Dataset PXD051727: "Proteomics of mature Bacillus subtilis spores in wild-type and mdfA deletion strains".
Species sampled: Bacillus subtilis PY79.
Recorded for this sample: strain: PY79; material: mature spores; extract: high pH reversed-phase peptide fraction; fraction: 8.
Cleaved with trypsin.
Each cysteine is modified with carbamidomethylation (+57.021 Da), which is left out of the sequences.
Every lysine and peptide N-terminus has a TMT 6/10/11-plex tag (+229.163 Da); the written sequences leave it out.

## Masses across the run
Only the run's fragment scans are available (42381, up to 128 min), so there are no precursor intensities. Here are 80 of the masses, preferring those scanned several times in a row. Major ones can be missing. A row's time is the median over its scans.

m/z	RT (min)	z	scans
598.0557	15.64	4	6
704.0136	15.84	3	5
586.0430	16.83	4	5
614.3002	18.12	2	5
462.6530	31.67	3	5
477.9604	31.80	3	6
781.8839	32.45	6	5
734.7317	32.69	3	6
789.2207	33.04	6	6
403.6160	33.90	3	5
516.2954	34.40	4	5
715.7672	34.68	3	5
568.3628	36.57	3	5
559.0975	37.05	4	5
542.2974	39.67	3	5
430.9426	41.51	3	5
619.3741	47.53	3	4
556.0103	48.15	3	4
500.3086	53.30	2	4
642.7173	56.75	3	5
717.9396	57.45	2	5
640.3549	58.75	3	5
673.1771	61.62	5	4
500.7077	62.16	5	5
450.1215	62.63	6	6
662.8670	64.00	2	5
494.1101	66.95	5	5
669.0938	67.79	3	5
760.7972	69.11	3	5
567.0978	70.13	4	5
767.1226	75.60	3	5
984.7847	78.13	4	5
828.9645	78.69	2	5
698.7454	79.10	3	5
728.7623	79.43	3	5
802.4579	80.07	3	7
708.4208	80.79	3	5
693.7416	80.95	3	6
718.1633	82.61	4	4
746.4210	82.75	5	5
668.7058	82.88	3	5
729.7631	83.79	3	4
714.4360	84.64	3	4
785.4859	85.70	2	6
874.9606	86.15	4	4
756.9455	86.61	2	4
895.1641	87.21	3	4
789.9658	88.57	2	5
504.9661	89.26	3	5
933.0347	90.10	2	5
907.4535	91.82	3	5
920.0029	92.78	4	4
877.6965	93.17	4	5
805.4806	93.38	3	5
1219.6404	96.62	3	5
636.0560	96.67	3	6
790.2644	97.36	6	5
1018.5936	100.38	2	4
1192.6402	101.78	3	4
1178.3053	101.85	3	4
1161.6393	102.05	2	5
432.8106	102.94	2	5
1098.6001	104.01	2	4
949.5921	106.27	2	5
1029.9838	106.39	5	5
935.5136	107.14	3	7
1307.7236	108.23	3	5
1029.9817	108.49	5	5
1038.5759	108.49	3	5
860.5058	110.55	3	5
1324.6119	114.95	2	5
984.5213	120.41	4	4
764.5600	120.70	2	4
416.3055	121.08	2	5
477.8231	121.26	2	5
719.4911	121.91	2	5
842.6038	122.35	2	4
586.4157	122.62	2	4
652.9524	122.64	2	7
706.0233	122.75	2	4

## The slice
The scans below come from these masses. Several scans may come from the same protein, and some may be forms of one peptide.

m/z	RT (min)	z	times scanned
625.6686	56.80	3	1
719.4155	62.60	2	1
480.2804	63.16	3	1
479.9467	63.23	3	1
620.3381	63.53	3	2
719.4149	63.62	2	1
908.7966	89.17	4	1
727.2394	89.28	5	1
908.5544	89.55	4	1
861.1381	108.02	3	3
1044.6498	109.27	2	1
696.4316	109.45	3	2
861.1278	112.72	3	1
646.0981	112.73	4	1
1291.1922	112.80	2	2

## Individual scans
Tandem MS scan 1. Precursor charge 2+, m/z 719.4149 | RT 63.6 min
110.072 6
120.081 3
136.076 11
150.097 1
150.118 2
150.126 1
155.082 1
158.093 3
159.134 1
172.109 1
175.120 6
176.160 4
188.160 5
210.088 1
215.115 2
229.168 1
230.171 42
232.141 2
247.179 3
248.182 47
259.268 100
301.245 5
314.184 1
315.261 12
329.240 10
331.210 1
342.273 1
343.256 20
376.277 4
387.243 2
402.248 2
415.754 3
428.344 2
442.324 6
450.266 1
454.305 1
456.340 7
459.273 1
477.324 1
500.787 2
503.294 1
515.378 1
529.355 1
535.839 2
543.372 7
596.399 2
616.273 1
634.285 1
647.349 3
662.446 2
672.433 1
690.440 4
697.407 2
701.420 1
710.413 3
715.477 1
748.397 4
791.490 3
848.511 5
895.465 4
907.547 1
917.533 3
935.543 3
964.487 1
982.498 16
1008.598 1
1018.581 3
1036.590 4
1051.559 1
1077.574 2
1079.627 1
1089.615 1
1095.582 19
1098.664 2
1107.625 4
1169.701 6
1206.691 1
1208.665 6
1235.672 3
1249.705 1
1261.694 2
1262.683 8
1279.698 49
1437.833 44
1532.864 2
First choice: LISFTGSTAVGR
Est. probability: 99%
From: Putative aldehyde dehydrogenase AldY (aldY, P94358)
Ions assigned: 175.12 y1; 232.14 y2; 331.21 y3; 402.25 y4; 503.29 y5; 647.35 y7; 748.40 y8; 895.47 y9; 982.50 y10; 1095.58 y11; 343.26 b1; 456.34 b2; 543.37 b3; 690.44 b4; 791.49 b5; 848.51 b6; 935.54 b7; 1036.59 b8; 1107.63 b9; 1206.69 b10; 158.09 y1-NH3; 215.12 y2-NH3; 314.18 y3-NH3; 964.49 y10-H2O; 1077.57 y11-H2O; 672.43 b4-H2O; 917.53 b7-H2O; 1018.58 b8-H2O; 1089.62 b9-H2O; 315.26 a1; 428.34 a2; 515.38 a3; 662.45 a4; 907.55 a7; 1008.60 a8; 1079.63 a9; 710.41 p-H2O²⁺; 1437.83 p; 120.08 F immonium; 230.17 intact tag

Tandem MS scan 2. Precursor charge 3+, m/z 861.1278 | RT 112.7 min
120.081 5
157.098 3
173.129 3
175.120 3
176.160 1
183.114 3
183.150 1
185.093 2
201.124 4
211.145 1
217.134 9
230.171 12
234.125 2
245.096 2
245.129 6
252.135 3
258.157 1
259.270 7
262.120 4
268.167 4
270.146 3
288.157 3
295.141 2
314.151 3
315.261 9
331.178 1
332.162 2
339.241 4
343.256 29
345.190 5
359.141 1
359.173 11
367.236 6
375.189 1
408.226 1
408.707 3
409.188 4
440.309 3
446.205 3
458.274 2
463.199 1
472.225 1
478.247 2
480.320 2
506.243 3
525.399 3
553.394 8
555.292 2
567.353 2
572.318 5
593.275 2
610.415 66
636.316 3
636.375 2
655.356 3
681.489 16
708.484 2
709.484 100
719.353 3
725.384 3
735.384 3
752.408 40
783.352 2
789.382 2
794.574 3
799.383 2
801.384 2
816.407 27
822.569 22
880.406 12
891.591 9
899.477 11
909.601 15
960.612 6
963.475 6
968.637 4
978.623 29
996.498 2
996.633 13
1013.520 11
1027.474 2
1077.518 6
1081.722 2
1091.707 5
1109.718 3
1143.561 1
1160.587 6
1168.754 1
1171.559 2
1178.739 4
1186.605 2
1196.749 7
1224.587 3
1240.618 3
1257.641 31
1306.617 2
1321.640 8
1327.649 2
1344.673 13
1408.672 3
First choice: LPLGVISSISPFNFPM(+15.99)NLSM(+15.99)R
Est. probability: 99%
From: Putative aldehyde dehydrogenase AldY (aldY, P94358)
Ions assigned: 175.12 y1; 409.19 y3; 636.32 y5; 783.35 y6; 880.41 y7; 1027.47 y8; 343.26 b1; 440.31 b2; 553.39 b3; 610.42 b4; 709.48 b5; 822.57 b6; 909.60 b7; 996.63 b8; 1109.72 b9; 1196.75 b10; 258.16 y2-CH4SO; 345.19 y3-CH4SO; 458.27 y4-CH4SO; 572.32 y5-CH4SO; 719.35 y6-CH4SO; 816.41 y7-CH4SO; 963.48 y8-CH4SO; 1077.52 y9-CH4SO; 1224.59 y10-CH4SO; 1321.64 y11-CH4SO; 1408.67 y12-CH4SO; 891.59 b7-H2O; 978.62 b8-H2O; 1091.71 b9-H2O; 1178.74 b10-H2O; 315.26 a1; 525.40 a3; 681.49 a5; 794.57 a6; 968.64 a8; 1081.72 a9; 1168.75 a10; 157.10 int(GV); 173.13 int(IS-CO); 183.11 int(IS-H2O); 183.15 int(PL-CO); 185.09 int(SP); 201.12 int(IS); 211.15 int(PL); 217.13 int(PF-CO); 234.13 int(FN-CO); 245.10 int(PM(+15.99)); 245.13 int(PF); 262.12 int(FN); 268.17 int(PLG); 270.15 int(ISS-H2O); 288.16 int(ISS); 314.15 int(SPF-H2O); 332.16 int(SPF); 359.14 int(PM(+15.99)N); 359.17 int(PFN); 367.24 int(PLGV); 375.19 int(SSIS); 446.21 int(SPFN); 472.23 int(PM(+15.99)NL); 480.32 int(PLGVI); 506.24 int(PFNF); 567.35 int(PLGVIS); 120.08 F immonium; 230.17 intact tag

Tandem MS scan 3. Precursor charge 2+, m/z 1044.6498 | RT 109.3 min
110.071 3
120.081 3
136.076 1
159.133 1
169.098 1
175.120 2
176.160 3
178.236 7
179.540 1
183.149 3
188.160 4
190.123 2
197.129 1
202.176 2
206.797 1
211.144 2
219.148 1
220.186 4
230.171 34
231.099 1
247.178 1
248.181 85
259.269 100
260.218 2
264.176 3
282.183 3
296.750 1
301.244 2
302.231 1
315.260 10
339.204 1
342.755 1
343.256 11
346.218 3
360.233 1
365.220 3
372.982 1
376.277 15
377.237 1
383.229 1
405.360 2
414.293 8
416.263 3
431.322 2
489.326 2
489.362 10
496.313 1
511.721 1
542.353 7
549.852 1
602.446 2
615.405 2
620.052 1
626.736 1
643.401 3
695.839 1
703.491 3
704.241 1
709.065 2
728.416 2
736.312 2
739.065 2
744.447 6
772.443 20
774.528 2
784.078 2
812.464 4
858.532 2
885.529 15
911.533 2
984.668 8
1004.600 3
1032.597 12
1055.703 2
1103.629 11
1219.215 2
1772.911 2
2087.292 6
First choice: IAQTELFAPIATIIK at M+1
Est. probability: 99%
From: Putative aldehyde dehydrogenase AldY (aldY, P94358)
Ions assigned: 376.28 y1; 489.36 y2; 602.45 y3; 703.49 y4; 774.53 y5; 984.67 y7; 1055.70 y8; 343.26 b1; 414.29 b2; 542.35 b3; 643.40 b4; 772.44 b5; 885.53 b6; 1032.60 b7; 1103.63 b8; 315.26 a1; 615.41 a4; 744.45 a5; 1004.60 a7; 2087.29 p; 282.18 int(API); 383.23 int(PIAT); 496.31 int(PIATI); 120.08 F immonium; 230.17 intact tag

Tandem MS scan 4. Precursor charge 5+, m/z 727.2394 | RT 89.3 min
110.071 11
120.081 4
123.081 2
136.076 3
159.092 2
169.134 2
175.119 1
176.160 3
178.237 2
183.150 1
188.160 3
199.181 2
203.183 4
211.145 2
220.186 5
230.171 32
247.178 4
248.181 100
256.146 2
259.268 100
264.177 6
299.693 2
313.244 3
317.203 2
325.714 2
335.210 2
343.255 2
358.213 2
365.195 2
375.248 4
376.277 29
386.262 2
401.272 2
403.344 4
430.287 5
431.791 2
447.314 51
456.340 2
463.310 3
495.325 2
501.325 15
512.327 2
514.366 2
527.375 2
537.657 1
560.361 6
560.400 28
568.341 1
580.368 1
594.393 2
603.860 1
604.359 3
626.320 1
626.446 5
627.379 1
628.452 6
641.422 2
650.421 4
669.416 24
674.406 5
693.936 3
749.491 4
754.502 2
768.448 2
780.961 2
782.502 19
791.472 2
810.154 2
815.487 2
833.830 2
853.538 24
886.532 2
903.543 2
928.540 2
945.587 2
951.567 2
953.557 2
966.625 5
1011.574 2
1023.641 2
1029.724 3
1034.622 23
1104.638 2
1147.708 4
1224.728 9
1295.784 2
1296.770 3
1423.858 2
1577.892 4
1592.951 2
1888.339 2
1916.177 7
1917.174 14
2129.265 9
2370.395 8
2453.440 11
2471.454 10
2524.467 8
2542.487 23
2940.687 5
First choice: SIAPAIALGNSVVHKPDIQTAISGGTIIAK at M+2
Est. probability: 50%
Not ruled out: SIAPAIALGNSVVHKPDIQTALSGGTIIAK at M+2 (prob. 50%)
From: Putative aldehyde dehydrogenase AldY (aldY, P94358)
Ions assigned (top candidate): 376.28 y1; 447.31 y2; 560.40 y3; 580.37 y10²⁺; 317.20 b1; 430.29 b2; 501.33 b3; 669.42 b5; 782.50 b6; 853.54 b7; 966.63 b8; 1023.64 b9; 1224.73 b11; 1917.17 b15; 2129.27 b17; 2370.40 b19; 2471.45 b20; 2542.49 b21; 2453.44 b20-H2O; 2524.47 b21-H2O; 2940.69 b26-NH3; 641.42 a5; 754.50 a6; 495.33 int(HK); 594.39 int(VHK); 626.32 int(PDIQTA); 110.07 H immonium; 230.17 intact tag

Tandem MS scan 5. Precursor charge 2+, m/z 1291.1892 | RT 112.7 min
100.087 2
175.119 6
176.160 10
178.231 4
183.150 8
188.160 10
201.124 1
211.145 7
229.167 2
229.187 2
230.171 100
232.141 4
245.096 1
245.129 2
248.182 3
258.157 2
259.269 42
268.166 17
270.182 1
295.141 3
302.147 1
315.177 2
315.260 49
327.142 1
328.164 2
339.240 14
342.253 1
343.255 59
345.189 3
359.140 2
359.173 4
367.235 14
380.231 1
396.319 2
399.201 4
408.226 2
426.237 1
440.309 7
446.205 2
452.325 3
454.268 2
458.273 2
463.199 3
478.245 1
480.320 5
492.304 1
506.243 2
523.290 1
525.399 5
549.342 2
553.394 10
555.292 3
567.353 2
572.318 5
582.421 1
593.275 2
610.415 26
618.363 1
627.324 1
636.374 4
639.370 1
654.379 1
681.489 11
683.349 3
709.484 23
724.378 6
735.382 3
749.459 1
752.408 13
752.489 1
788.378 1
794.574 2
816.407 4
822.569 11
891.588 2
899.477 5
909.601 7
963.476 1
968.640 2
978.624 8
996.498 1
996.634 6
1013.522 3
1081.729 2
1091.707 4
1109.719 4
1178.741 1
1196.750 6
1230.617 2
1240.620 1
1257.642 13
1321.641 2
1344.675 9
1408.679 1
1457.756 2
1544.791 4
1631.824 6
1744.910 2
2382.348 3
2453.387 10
The same neutral mass as scan 2, at another charge and at about the same time. The peaks in common include scan 2's b4, b5, b6, b7, b8, b9, b10 and y1.
First choice: LPLGVISSISPFNFPM(+15.99)NLSM(+15.99)R
Est. probability: 99%
From: Putative aldehyde dehydrogenase AldY (aldY, P94358)
Ions assigned: 175.12 y1; 343.26 b1; 440.31 b2; 553.39 b3; 610.42 b4; 709.48 b5; 822.57 b6; 909.60 b7; 996.63 b8; 1109.72 b9; 1196.75 b10; 258.16 y2-CH4SO; 345.19 y3-CH4SO; 458.27 y4-CH4SO; 572.32 y5-CH4SO; 816.41 y7-CH4SO; 963.48 y8-CH4SO; 1321.64 y11-CH4SO; 1408.68 y12-CH4SO; 891.59 b7-H2O; 978.62 b8-H2O; 1091.71 b9-H2O; 1178.74 b10-H2O; 315.26 a1; 525.40 a3; 582.42 a4; 681.49 a5; 794.57 a6; 968.64 a8; 1081.73 a9; 268.17 int(PLG); 270.18 int(LGV); 359.14 int(PM(+15.99)N); 359.17 int(PFN); 367.24 int(PLGV); 446.21 int(SPFN); 480.32 int(PLGVI); 506.24 int(PFNF); 567.35 int(PLGVIS); 230.17 intact tag

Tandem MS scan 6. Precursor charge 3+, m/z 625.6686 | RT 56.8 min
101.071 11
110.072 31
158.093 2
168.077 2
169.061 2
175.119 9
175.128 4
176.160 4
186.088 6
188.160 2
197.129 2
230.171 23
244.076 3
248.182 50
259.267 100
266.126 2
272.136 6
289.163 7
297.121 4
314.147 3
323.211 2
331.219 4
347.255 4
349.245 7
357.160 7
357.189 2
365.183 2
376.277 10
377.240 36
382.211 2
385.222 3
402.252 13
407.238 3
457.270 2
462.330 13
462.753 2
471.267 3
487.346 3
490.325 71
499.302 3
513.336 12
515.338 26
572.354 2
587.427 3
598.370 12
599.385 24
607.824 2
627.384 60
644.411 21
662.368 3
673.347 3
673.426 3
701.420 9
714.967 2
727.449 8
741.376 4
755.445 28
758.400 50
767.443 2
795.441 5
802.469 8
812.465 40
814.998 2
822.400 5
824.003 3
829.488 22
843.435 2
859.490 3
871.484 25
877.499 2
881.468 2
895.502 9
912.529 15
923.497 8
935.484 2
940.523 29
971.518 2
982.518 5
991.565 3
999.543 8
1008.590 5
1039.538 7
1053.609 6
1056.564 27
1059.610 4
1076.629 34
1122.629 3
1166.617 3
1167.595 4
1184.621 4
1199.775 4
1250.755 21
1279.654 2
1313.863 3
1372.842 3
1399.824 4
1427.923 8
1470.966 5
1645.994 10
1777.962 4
First choice: FIHQGQICM(+15.99)IINR
Est. probability: 99%
From: Putative aldehyde dehydrogenase AldY (aldY, P94358)
Ions assigned: 175.12 y1; 289.16 y2; 402.25 y3; 662.37 y5; 822.40 y6; 935.48 y7; 377.24 b1; 490.33 b2; 627.38 b3; 755.45 b4; 812.47 b5; 940.52 b6; 1053.61 b7; 158.09 y1-NH3; 272.14 y2-NH3; 385.22 y3-NH3; 598.37 y5-CH4SO; 758.40 y6-CH4SO; 871.48 y7-CH4SO; 999.54 y8-CH4SO; 1056.56 y9-CH4SO; 1184.62 y10-CH4SO; 741.38 y12-NH3²⁺; 795.44 b5-NH3; 923.50 b6-NH3; 349.25 a1; 462.33 a2; 599.39 a3; 727.45 a4; 912.53 a6; 314.15 int(QGQ); 101.07 Q immonium; 110.07 H immonium; 230.17 intact tag

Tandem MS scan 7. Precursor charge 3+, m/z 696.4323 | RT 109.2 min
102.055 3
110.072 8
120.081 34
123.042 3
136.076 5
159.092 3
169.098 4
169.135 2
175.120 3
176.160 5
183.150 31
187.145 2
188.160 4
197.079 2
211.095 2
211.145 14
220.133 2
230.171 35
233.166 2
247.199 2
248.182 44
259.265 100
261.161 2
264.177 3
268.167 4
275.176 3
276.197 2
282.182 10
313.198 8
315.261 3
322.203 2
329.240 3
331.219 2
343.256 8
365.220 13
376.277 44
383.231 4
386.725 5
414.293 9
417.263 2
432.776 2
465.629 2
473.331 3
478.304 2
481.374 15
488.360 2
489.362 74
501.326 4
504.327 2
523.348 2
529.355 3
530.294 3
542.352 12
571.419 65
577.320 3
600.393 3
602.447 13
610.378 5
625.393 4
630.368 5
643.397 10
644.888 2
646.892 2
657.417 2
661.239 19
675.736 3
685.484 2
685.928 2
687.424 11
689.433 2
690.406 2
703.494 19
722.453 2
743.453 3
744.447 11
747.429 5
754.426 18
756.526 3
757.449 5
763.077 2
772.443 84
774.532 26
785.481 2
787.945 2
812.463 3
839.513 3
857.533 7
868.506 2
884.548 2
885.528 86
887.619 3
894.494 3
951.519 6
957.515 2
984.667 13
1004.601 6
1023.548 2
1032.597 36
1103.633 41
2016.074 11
First choice: IAQTELFAPIATIIK
Est. probability: 99%
From: Putative aldehyde dehydrogenase AldY (aldY, P94358)
Ions assigned: 376.28 y1; 489.36 y2; 602.45 y3; 703.49 y4; 774.53 y5; 887.62 y6; 984.67 y7; 343.26 b1; 414.29 b2; 542.35 b3; 643.40 b4; 772.44 b5; 885.53 b6; 1032.60 b7; 1103.63 b8; 685.48 y4-H2O; 756.53 y5-H2O; 625.39 b4-H2O; 754.43 b5-H2O; 868.51 b6-NH3; 315.26 a1; 744.45 a5; 857.53 a6; 1004.60 a7; 169.10 int(AP); 183.15 int(PI-CO); 211.15 int(PI); 233.17 int(LF-CO); 261.16 int(LF); 282.18 int(API); 383.23 int(PIAT); 102.06 E immonium; 120.08 F immonium; 230.17 intact tag

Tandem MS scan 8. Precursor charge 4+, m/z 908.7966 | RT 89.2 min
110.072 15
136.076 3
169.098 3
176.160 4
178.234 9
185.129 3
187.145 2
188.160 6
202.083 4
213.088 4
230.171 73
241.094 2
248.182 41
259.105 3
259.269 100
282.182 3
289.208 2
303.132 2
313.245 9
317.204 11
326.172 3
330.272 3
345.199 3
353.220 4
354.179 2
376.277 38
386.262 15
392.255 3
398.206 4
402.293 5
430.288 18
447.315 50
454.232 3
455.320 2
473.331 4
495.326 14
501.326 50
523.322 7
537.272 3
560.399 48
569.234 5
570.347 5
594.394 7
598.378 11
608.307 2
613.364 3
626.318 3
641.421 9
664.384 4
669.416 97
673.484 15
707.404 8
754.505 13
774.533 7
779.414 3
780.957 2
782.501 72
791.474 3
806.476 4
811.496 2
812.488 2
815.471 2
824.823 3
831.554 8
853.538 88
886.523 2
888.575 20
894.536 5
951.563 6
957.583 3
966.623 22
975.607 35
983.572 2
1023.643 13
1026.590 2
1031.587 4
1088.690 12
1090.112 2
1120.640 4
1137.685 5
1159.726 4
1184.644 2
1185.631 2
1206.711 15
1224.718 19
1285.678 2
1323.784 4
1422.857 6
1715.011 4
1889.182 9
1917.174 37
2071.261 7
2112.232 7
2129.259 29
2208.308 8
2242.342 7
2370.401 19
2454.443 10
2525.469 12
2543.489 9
First choice: SIAPAIALGNSVVHKPDIQTAISGGTIIAK at M+2
Est. probability: 50%
Not ruled out: SIAPAIALGNSVVHKPDIQTALSGGTIIAK at M+2 (prob. 50%)
From: Putative aldehyde dehydrogenase AldY (aldY, P94358)
Ions assigned (top candidate): 376.28 y1; 447.32 y2; 560.40 y3; 673.48 y4; 774.53 y5; 831.55 y6; 888.58 y7; 975.61 y8; 1088.69 y9; 1159.73 y10; 2071.26 y16; 2208.31 y17; 317.20 b1; 430.29 b2; 501.33 b3; 598.38 b4; 669.42 b5; 782.50 b6; 853.54 b7; 966.62 b8; 1023.64 b9; 1137.69 b10; 1224.72 b11; 1323.78 b12; 1422.86 b13; 1917.17 b15; 2129.26 b17; 2242.34 b18; 2370.40 b19; 1206.71 b11-H2O; 2112.23 b17-NH3; 2454.44 b20-NH3; 2525.47 b21-NH3; 289.21 a1; 402.29 a2; 473.33 a3; 641.42 a5; 754.51 a6; 1889.18 a15; 169.10 int(AP); 185.13 int(IA); 202.08 int(NS); 213.09 int(PD); 241.09 int(GNS-H2O); 259.11 int(GNS); 282.18 int(IAP); 303.13 int(SGGT); 326.17 int(PDI); 353.22 int(IAPA); 454.23 int(PDIQ); 455.32 int(KP); 495.33 int(HK); 523.32 int(PAIALG); 570.35 int(KPD); 594.39 int(VHK); 626.32 int(PDIQTA); 707.40 int(HKPD); 110.07 H immonium; 230.17 intact tag

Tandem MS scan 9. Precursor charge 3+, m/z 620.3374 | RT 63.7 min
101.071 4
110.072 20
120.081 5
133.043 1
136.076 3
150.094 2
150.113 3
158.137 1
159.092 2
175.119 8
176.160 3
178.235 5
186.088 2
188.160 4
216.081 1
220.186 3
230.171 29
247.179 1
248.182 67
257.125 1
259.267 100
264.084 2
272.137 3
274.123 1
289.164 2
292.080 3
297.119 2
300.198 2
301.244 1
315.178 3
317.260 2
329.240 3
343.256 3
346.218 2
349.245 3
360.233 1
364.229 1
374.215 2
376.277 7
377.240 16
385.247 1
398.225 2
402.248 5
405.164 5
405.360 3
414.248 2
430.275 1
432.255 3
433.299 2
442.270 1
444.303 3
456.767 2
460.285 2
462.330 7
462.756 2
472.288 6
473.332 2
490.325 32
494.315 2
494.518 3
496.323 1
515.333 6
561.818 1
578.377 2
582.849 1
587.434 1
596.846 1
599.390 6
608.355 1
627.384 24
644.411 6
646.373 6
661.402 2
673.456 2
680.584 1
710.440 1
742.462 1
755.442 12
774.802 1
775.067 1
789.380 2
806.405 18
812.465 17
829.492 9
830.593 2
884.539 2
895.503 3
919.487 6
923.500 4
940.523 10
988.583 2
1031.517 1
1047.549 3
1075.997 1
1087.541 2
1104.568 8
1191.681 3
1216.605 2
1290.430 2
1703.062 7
Compared with scan 6, this peptide measures about 15.99 Da lighter. The peaks in common include that scan's b2, b3, b4, b5, b6, y1, y2 and y3. Shifted by that mass: that scan's y5 to 646.37, y6 to 806.41, y7 to 919.49.
First choice: FIHQGQICMIINR
Est. probability: 99%
From: Putative aldehyde dehydrogenase AldY (aldY, P94358)
Ions assigned: 175.12 y1; 289.16 y2; 402.25 y3; 515.33 y4; 646.37 y5; 806.41 y6; 919.49 y7; 1047.55 y8; 1104.57 y9; 377.24 b1; 490.33 b2; 627.38 b3; 755.44 b4; 812.47 b5; 940.52 b6; 272.14 y2-NH3; 315.18 y5-NH3²⁺; 789.38 y6-NH3; 1087.54 y9-NH3; 398.23 b5-NH3²⁺; 923.50 b6-NH3; 349.25 a1; 462.33 a2; 599.39 a3; 405.16 int(ICM); 101.07 Q immonium; 110.07 H immonium; 120.08 F immonium; 133.04 C(cam) immonium; 230.17 intact tag

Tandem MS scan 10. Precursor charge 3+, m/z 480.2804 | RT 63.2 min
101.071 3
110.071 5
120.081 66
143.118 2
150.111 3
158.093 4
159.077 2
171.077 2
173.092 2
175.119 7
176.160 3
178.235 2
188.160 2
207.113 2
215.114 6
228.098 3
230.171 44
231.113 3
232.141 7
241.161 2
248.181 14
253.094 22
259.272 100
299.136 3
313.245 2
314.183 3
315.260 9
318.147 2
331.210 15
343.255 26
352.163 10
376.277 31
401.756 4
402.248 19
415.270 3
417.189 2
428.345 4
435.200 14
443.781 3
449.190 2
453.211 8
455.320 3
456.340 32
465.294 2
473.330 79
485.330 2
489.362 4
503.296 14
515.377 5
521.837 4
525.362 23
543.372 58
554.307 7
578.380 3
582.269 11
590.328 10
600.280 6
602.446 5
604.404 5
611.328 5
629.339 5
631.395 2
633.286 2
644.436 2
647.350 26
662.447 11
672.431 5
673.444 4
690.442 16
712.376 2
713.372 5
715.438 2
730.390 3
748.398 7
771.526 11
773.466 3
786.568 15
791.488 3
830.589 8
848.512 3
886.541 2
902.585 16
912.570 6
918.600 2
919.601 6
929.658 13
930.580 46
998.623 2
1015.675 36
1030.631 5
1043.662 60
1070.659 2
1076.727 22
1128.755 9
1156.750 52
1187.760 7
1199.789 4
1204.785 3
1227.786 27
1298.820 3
First choice: LISFTGSTAVGR at M+1
Est. probability: 99%
From: Putative aldehyde dehydrogenase AldY (aldY, P94358)
Ions assigned: 175.12 y1; 232.14 y2; 331.21 y3; 402.25 y4; 503.30 y5; 590.33 y6; 647.35 y7; 748.40 y8; 343.26 b1; 456.34 b2; 543.37 b3; 690.44 b4; 791.49 b5; 848.51 b6; 158.09 y1-NH3; 215.11 y2-NH3; 314.18 y3-NH3; 629.34 y7-H2O; 730.39 y8-H2O; 525.36 b3-H2O; 672.43 b4-H2O; 315.26 a1; 428.35 a2; 515.38 a3; 662.45 a4; 120.08 F immonium; 230.17 intact tag

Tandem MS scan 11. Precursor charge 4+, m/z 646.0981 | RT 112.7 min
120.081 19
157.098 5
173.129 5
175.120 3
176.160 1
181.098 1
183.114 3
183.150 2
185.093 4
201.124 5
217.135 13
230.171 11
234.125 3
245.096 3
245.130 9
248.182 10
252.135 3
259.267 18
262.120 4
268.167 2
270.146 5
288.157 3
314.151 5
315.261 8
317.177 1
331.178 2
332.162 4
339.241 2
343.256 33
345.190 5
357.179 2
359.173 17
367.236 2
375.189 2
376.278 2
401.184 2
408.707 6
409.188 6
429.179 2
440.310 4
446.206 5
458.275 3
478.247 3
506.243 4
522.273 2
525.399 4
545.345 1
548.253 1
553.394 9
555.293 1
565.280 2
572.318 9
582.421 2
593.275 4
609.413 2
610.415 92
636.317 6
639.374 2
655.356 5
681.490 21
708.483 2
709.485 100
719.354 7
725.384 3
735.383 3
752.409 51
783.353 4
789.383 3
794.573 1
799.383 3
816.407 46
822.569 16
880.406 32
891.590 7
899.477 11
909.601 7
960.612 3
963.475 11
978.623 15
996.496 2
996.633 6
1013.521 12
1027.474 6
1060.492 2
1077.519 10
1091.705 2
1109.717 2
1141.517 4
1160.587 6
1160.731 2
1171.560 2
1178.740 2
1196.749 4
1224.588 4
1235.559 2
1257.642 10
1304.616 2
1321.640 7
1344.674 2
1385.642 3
The same neutral mass as scan 5, in a different charge state and at about the same time. Shared peaks include that scan's b4, b5, b6, b7, b8, b9, b10 and y1.
First choice: LPLGVISSISPFNFPM(+15.99)NLSM(+15.99)R
Est. probability: 99%
From: Putative aldehyde dehydrogenase AldY (aldY, P94358)
Ions assigned: 175.12 y1; 409.19 y3; 522.27 y4; 636.32 y5; 783.35 y6; 880.41 y7; 1027.47 y8; 1141.52 y9; 1385.64 y11; 343.26 b1; 440.31 b2; 553.39 b3; 610.42 b4; 709.49 b5; 822.57 b6; 909.60 b7; 996.63 b8; 1109.72 b9; 1196.75 b10; 345.19 y3-CH4SO; 458.28 y4-CH4SO; 572.32 y5-CH4SO; 719.35 y6-CH4SO; 816.41 y7-CH4SO; 963.48 y8-CH4SO; 1077.52 y9-CH4SO; 1224.59 y10-CH4SO; 1321.64 y11-CH4SO; 891.59 b7-H2O; 978.62 b8-H2O; 1091.71 b9-H2O; 1178.74 b10-H2O; 315.26 a1; 525.40 a3; 582.42 a4; 681.49 a5; 794.57 a6; 157.10 int(GV); 173.13 int(IS-CO); 183.11 int(IS-H2O); 185.09 int(SP); 201.12 int(IS); 217.14 int(PF-CO); 234.13 int(FN-CO); 245.10 int(PM(+15.99)); 245.13 int(PF); 262.12 int(FN); 268.17 int(PLG); 270.15 int(ISS-H2O); 288.16 int(ISS); 314.15 int(SPF-H2O); 332.16 int(SPF); 359.17 int(PFN); 367.24 int(PLGV); 375.19 int(SSIS); 446.21 int(SPFN); 506.24 int(PFNF); 120.08 F immonium; 230.17 intact tag

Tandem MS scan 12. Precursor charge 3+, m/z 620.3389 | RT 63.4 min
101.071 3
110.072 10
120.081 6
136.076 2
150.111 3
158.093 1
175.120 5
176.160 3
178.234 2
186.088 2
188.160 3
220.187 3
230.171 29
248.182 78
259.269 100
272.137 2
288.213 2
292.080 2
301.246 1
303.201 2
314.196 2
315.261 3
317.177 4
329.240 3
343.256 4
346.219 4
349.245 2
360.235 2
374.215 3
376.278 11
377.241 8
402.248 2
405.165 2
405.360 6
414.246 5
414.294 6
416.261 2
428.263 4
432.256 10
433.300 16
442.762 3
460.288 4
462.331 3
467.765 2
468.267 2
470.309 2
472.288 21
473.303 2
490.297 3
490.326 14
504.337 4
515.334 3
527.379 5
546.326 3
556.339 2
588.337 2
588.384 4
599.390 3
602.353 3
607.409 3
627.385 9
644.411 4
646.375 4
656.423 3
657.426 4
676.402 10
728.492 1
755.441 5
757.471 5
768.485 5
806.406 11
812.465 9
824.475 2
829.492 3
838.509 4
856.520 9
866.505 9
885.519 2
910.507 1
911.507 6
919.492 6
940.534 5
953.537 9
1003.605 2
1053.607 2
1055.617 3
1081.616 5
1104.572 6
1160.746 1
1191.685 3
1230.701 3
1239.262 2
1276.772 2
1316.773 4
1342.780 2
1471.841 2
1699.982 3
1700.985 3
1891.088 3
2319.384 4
Same precursor as scan 9 and at about the same time. The peaks in common include that scan's b6, y1, y3, y4, y5, y6, y7 and y9.
First choice: FIHQGQICMIINR
Est. probability: 99%
From: Putative aldehyde dehydrogenase AldY (aldY, P94358)
Ions assigned: 175.12 y1; 402.25 y3; 515.33 y4; 646.38 y5; 806.41 y6; 919.49 y7; 1104.57 y9; 377.24 b1; 490.33 b2; 627.39 b3; 314.20 b3²⁺; 755.44 b4; 812.47 b5; 940.53 b6; 1053.61 b7; 158.09 y1-NH3; 272.14 y2-NH3; 349.25 a1; 462.33 a2; 599.39 a3; 101.07 Q immonium; 110.07 H immonium; 120.08 F immonium; 230.17 intact tag

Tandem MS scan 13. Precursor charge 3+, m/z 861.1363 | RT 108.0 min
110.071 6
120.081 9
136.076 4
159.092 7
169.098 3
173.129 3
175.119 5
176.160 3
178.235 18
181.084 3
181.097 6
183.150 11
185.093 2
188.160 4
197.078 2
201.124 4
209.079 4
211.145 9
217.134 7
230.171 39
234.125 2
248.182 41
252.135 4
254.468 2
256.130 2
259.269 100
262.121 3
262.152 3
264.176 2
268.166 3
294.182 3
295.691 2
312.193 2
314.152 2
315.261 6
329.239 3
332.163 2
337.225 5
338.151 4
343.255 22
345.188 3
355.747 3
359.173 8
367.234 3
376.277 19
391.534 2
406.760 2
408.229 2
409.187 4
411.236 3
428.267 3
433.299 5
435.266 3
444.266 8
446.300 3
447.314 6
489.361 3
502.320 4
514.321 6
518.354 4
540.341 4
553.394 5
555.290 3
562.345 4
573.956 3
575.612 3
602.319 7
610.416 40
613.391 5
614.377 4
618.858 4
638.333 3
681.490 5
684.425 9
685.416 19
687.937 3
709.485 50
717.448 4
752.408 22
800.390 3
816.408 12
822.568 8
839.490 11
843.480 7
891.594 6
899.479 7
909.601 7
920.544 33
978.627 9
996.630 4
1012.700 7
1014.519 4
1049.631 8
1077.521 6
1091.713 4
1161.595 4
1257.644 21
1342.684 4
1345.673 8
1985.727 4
Same neutral mass as scan 5, at another charge, but 5 min earlier. The peaks in common include that scan's b1, b3, b4, b5, b6, b7, b8 and y1.
First choice: LPLGVISSISPFNFPM(+15.99)NLSM(+15.99)R
Est. probability: 90%
From: Putative aldehyde dehydrogenase AldY (aldY, P94358)
Ions assigned: 175.12 y1; 409.19 y3; 343.26 b1; 553.39 b3; 610.42 b4; 709.49 b5; 822.57 b6; 909.60 b7; 996.63 b8; 345.19 y3-CH4SO; 816.41 y7-CH4SO; 1077.52 y9-CH4SO; 891.59 b7-H2O; 978.63 b8-H2O; 1091.71 b9-H2O; 315.26 a1; 681.49 a5; 268.17 int(PLG); 314.15 int(SPF-H2O); 332.16 int(SPF); 359.17 int(PFN); 367.23 int(PLGV); 120.08 F immonium; 230.17 intact tag

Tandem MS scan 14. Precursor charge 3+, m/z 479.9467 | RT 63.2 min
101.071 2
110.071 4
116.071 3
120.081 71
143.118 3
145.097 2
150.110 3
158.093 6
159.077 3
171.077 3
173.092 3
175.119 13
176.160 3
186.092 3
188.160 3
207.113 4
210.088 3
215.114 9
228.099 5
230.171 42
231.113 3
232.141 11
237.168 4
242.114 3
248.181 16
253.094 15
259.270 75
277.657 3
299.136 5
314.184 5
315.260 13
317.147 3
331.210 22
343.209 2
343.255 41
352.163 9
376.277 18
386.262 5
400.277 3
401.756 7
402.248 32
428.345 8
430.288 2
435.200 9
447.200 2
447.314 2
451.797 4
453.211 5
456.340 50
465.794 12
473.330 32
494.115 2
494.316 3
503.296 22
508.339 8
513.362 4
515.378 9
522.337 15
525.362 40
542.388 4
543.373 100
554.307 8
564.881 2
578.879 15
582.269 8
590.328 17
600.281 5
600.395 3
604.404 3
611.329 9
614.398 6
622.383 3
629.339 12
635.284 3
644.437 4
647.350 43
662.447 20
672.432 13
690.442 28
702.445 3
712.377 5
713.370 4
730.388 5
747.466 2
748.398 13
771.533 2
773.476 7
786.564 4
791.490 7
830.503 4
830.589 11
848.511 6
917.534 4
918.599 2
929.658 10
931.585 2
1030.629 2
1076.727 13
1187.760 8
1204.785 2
The same neutral mass as scan 1, at another charge and at about the same time. The peaks in common include scan 1's b6, y1, y2, y3, y4, y5, y7 and y8.
First choice: LISFTGSTAVGR
Est. probability: 99%
From: Putative aldehyde dehydrogenase AldY (aldY, P94358)
Ions assigned: 175.12 y1; 232.14 y2; 331.21 y3; 402.25 y4; 503.30 y5; 590.33 y6; 647.35 y7; 748.40 y8; 343.26 b1; 456.34 b2; 543.37 b3; 690.44 b4; 791.49 b5; 848.51 b6; 158.09 y1-NH3; 215.11 y2-NH3; 314.18 y3-NH3; 629.34 y7-H2O; 730.39 y8-H2O; 525.36 b3-H2O; 672.43 b4-H2O; 773.48 b5-H2O; 830.50 b6-H2O; 917.53 b7-H2O; 315.26 a1; 428.35 a2; 515.38 a3; 662.45 a4; 145.10 int(TA-CO); 159.08 int(TG); 173.09 int(TA); 317.15 int(GSTA); 120.08 F immonium; 230.17 intact tag

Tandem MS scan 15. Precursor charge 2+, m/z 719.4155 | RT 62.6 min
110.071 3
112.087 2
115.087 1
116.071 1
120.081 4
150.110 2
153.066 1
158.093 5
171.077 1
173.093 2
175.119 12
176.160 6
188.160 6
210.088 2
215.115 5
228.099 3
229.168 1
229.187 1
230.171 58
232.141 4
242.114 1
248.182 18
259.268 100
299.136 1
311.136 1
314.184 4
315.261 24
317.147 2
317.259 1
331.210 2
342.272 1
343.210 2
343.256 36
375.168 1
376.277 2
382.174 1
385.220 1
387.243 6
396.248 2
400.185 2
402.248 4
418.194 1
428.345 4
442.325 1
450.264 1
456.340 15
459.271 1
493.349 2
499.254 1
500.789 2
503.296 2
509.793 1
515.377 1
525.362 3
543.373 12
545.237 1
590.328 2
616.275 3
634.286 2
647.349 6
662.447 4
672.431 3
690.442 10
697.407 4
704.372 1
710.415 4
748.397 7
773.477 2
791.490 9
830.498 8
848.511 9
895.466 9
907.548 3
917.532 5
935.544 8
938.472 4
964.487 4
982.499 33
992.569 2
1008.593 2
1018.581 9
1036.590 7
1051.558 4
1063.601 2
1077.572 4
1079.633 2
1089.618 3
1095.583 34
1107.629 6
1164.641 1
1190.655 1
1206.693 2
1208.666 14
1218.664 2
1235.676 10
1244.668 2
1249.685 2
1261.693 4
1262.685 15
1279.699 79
The same precursor as scan 1. The peaks in common include scan 1's y3, y4, y5, y7, y8, y9, y10 and y11.
First choice: LISFTGSTAVGR
Est. probability: 99%
From: Putative aldehyde dehydrogenase AldY (aldY, P94358)
Ions assigned: 175.12 y1; 232.14 y2; 331.21 y3; 402.25 y4; 503.30 y5; 590.33 y6; 647.35 y7; 748.40 y8; 895.47 y9; 982.50 y10; 1095.58 y11; 343.26 b1; 456.34 b2; 543.37 b3; 690.44 b4; 791.49 b5; 848.51 b6; 935.54 b7; 1036.59 b8; 1107.63 b9; 1206.69 b10; 158.09 y1-NH3; 215.12 y2-NH3; 314.18 y3-NH3; 385.22 y4-NH3; 964.49 y10-H2O; 1077.57 y11-H2O; 525.36 b3-H2O; 672.43 b4-H2O; 773.48 b5-H2O; 830.50 b6-H2O; 917.53 b7-H2O; 1018.58 b8-H2O; 1089.62 b9-H2O; 315.26 a1; 428.35 a2; 515.38 a3; 662.45 a4; 907.55 a7; 1008.59 a8; 1079.63 a9; 710.42 p-H2O²⁺; 173.09 int(TA); 317.15 int(GSTA); 112.09 R-NH3 immonium; 120.08 F immonium; 230.17 intact tag

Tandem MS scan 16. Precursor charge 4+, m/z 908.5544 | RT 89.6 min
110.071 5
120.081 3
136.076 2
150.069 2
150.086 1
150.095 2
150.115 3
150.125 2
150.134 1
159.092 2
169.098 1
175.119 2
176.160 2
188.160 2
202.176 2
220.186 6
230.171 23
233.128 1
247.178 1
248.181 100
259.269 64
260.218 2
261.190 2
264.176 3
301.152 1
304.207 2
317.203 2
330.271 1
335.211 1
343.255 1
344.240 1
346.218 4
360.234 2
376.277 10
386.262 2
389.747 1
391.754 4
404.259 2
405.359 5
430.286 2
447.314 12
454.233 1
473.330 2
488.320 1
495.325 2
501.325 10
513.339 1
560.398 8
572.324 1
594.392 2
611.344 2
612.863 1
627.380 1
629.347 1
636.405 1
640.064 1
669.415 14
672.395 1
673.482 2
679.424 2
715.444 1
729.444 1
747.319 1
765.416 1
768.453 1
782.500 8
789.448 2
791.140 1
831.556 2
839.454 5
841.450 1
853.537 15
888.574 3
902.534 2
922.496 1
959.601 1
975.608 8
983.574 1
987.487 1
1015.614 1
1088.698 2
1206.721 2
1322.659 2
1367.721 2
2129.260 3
First choice: SIAPAIALGNSVVHKPDIQTAISGGTIIAK at M+1
Est. probability: 45%
Not ruled out: SIAPAIALGNSVVHKPDIQTALSGGTIIAK at M+1 (prob. 45%)
From: Putative aldehyde dehydrogenase AldY (aldY, P94358)
Ions assigned (top candidate): 376.28 y1; 447.31 y2; 560.40 y3; 673.48 y4; 831.56 y6; 888.57 y7; 975.61 y8; 1088.70 y9; 317.20 b1; 430.29 b2; 501.33 b3; 669.42 b5; 782.50 b6; 853.54 b7; 2129.26 b17; 473.33 a3; 301.15 int(NSV); 454.23 int(PDIQ); 594.39 int(VHK); 110.07 H immonium; 230.17 intact tag

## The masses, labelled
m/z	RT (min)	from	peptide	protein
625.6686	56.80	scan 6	FIHQGQICM(+15.99)IINR	aldY
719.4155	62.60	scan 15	LISFTGSTAVGR	aldY
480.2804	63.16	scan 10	LISFTGSTAVGR at M+1	aldY
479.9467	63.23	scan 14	LISFTGSTAVGR	aldY
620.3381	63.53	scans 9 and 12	FIHQGQICMIINR	aldY
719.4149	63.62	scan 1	LISFTGSTAVGR	aldY
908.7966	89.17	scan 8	SIAPAIALGNSVVHKPDIQTAISGGTIIAK at M+2 (I or L uncertain)	aldY
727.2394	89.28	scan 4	SIAPAIALGNSVVHKPDIQTAISGGTIIAK at M+2 (I or L uncertain)	aldY
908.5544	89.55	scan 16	SIAPAIALGNSVVHKPDIQTAISGGTIIAK at M+1 (I or L uncertain)	aldY
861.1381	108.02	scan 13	LPLGVISSISPFNFPM(+15.99)NLSM(+15.99)R	aldY
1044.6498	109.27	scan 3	IAQTELFAPIATIIK at M+1	aldY
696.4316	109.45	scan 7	IAQTELFAPIATIIK	aldY
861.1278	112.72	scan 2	LPLGVISSISPFNFPM(+15.99)NLSM(+15.99)R	aldY
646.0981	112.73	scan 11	LPLGVISSISPFNFPM(+15.99)NLSM(+15.99)R	aldY
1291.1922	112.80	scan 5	LPLGVISSISPFNFPM(+15.99)NLSM(+15.99)R	aldY

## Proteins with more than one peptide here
- Scans 1, 2, 3, 4, 5, 6, 7, 8, 9, 10, 11, 12, 13, 14, 15 and 16: 5 peptides of Putative aldehyde dehydrogenase AldY (aldY, P94358). These scans cover residues 142-192, 226-237, 280-292 and 377-391 of its 485 residues.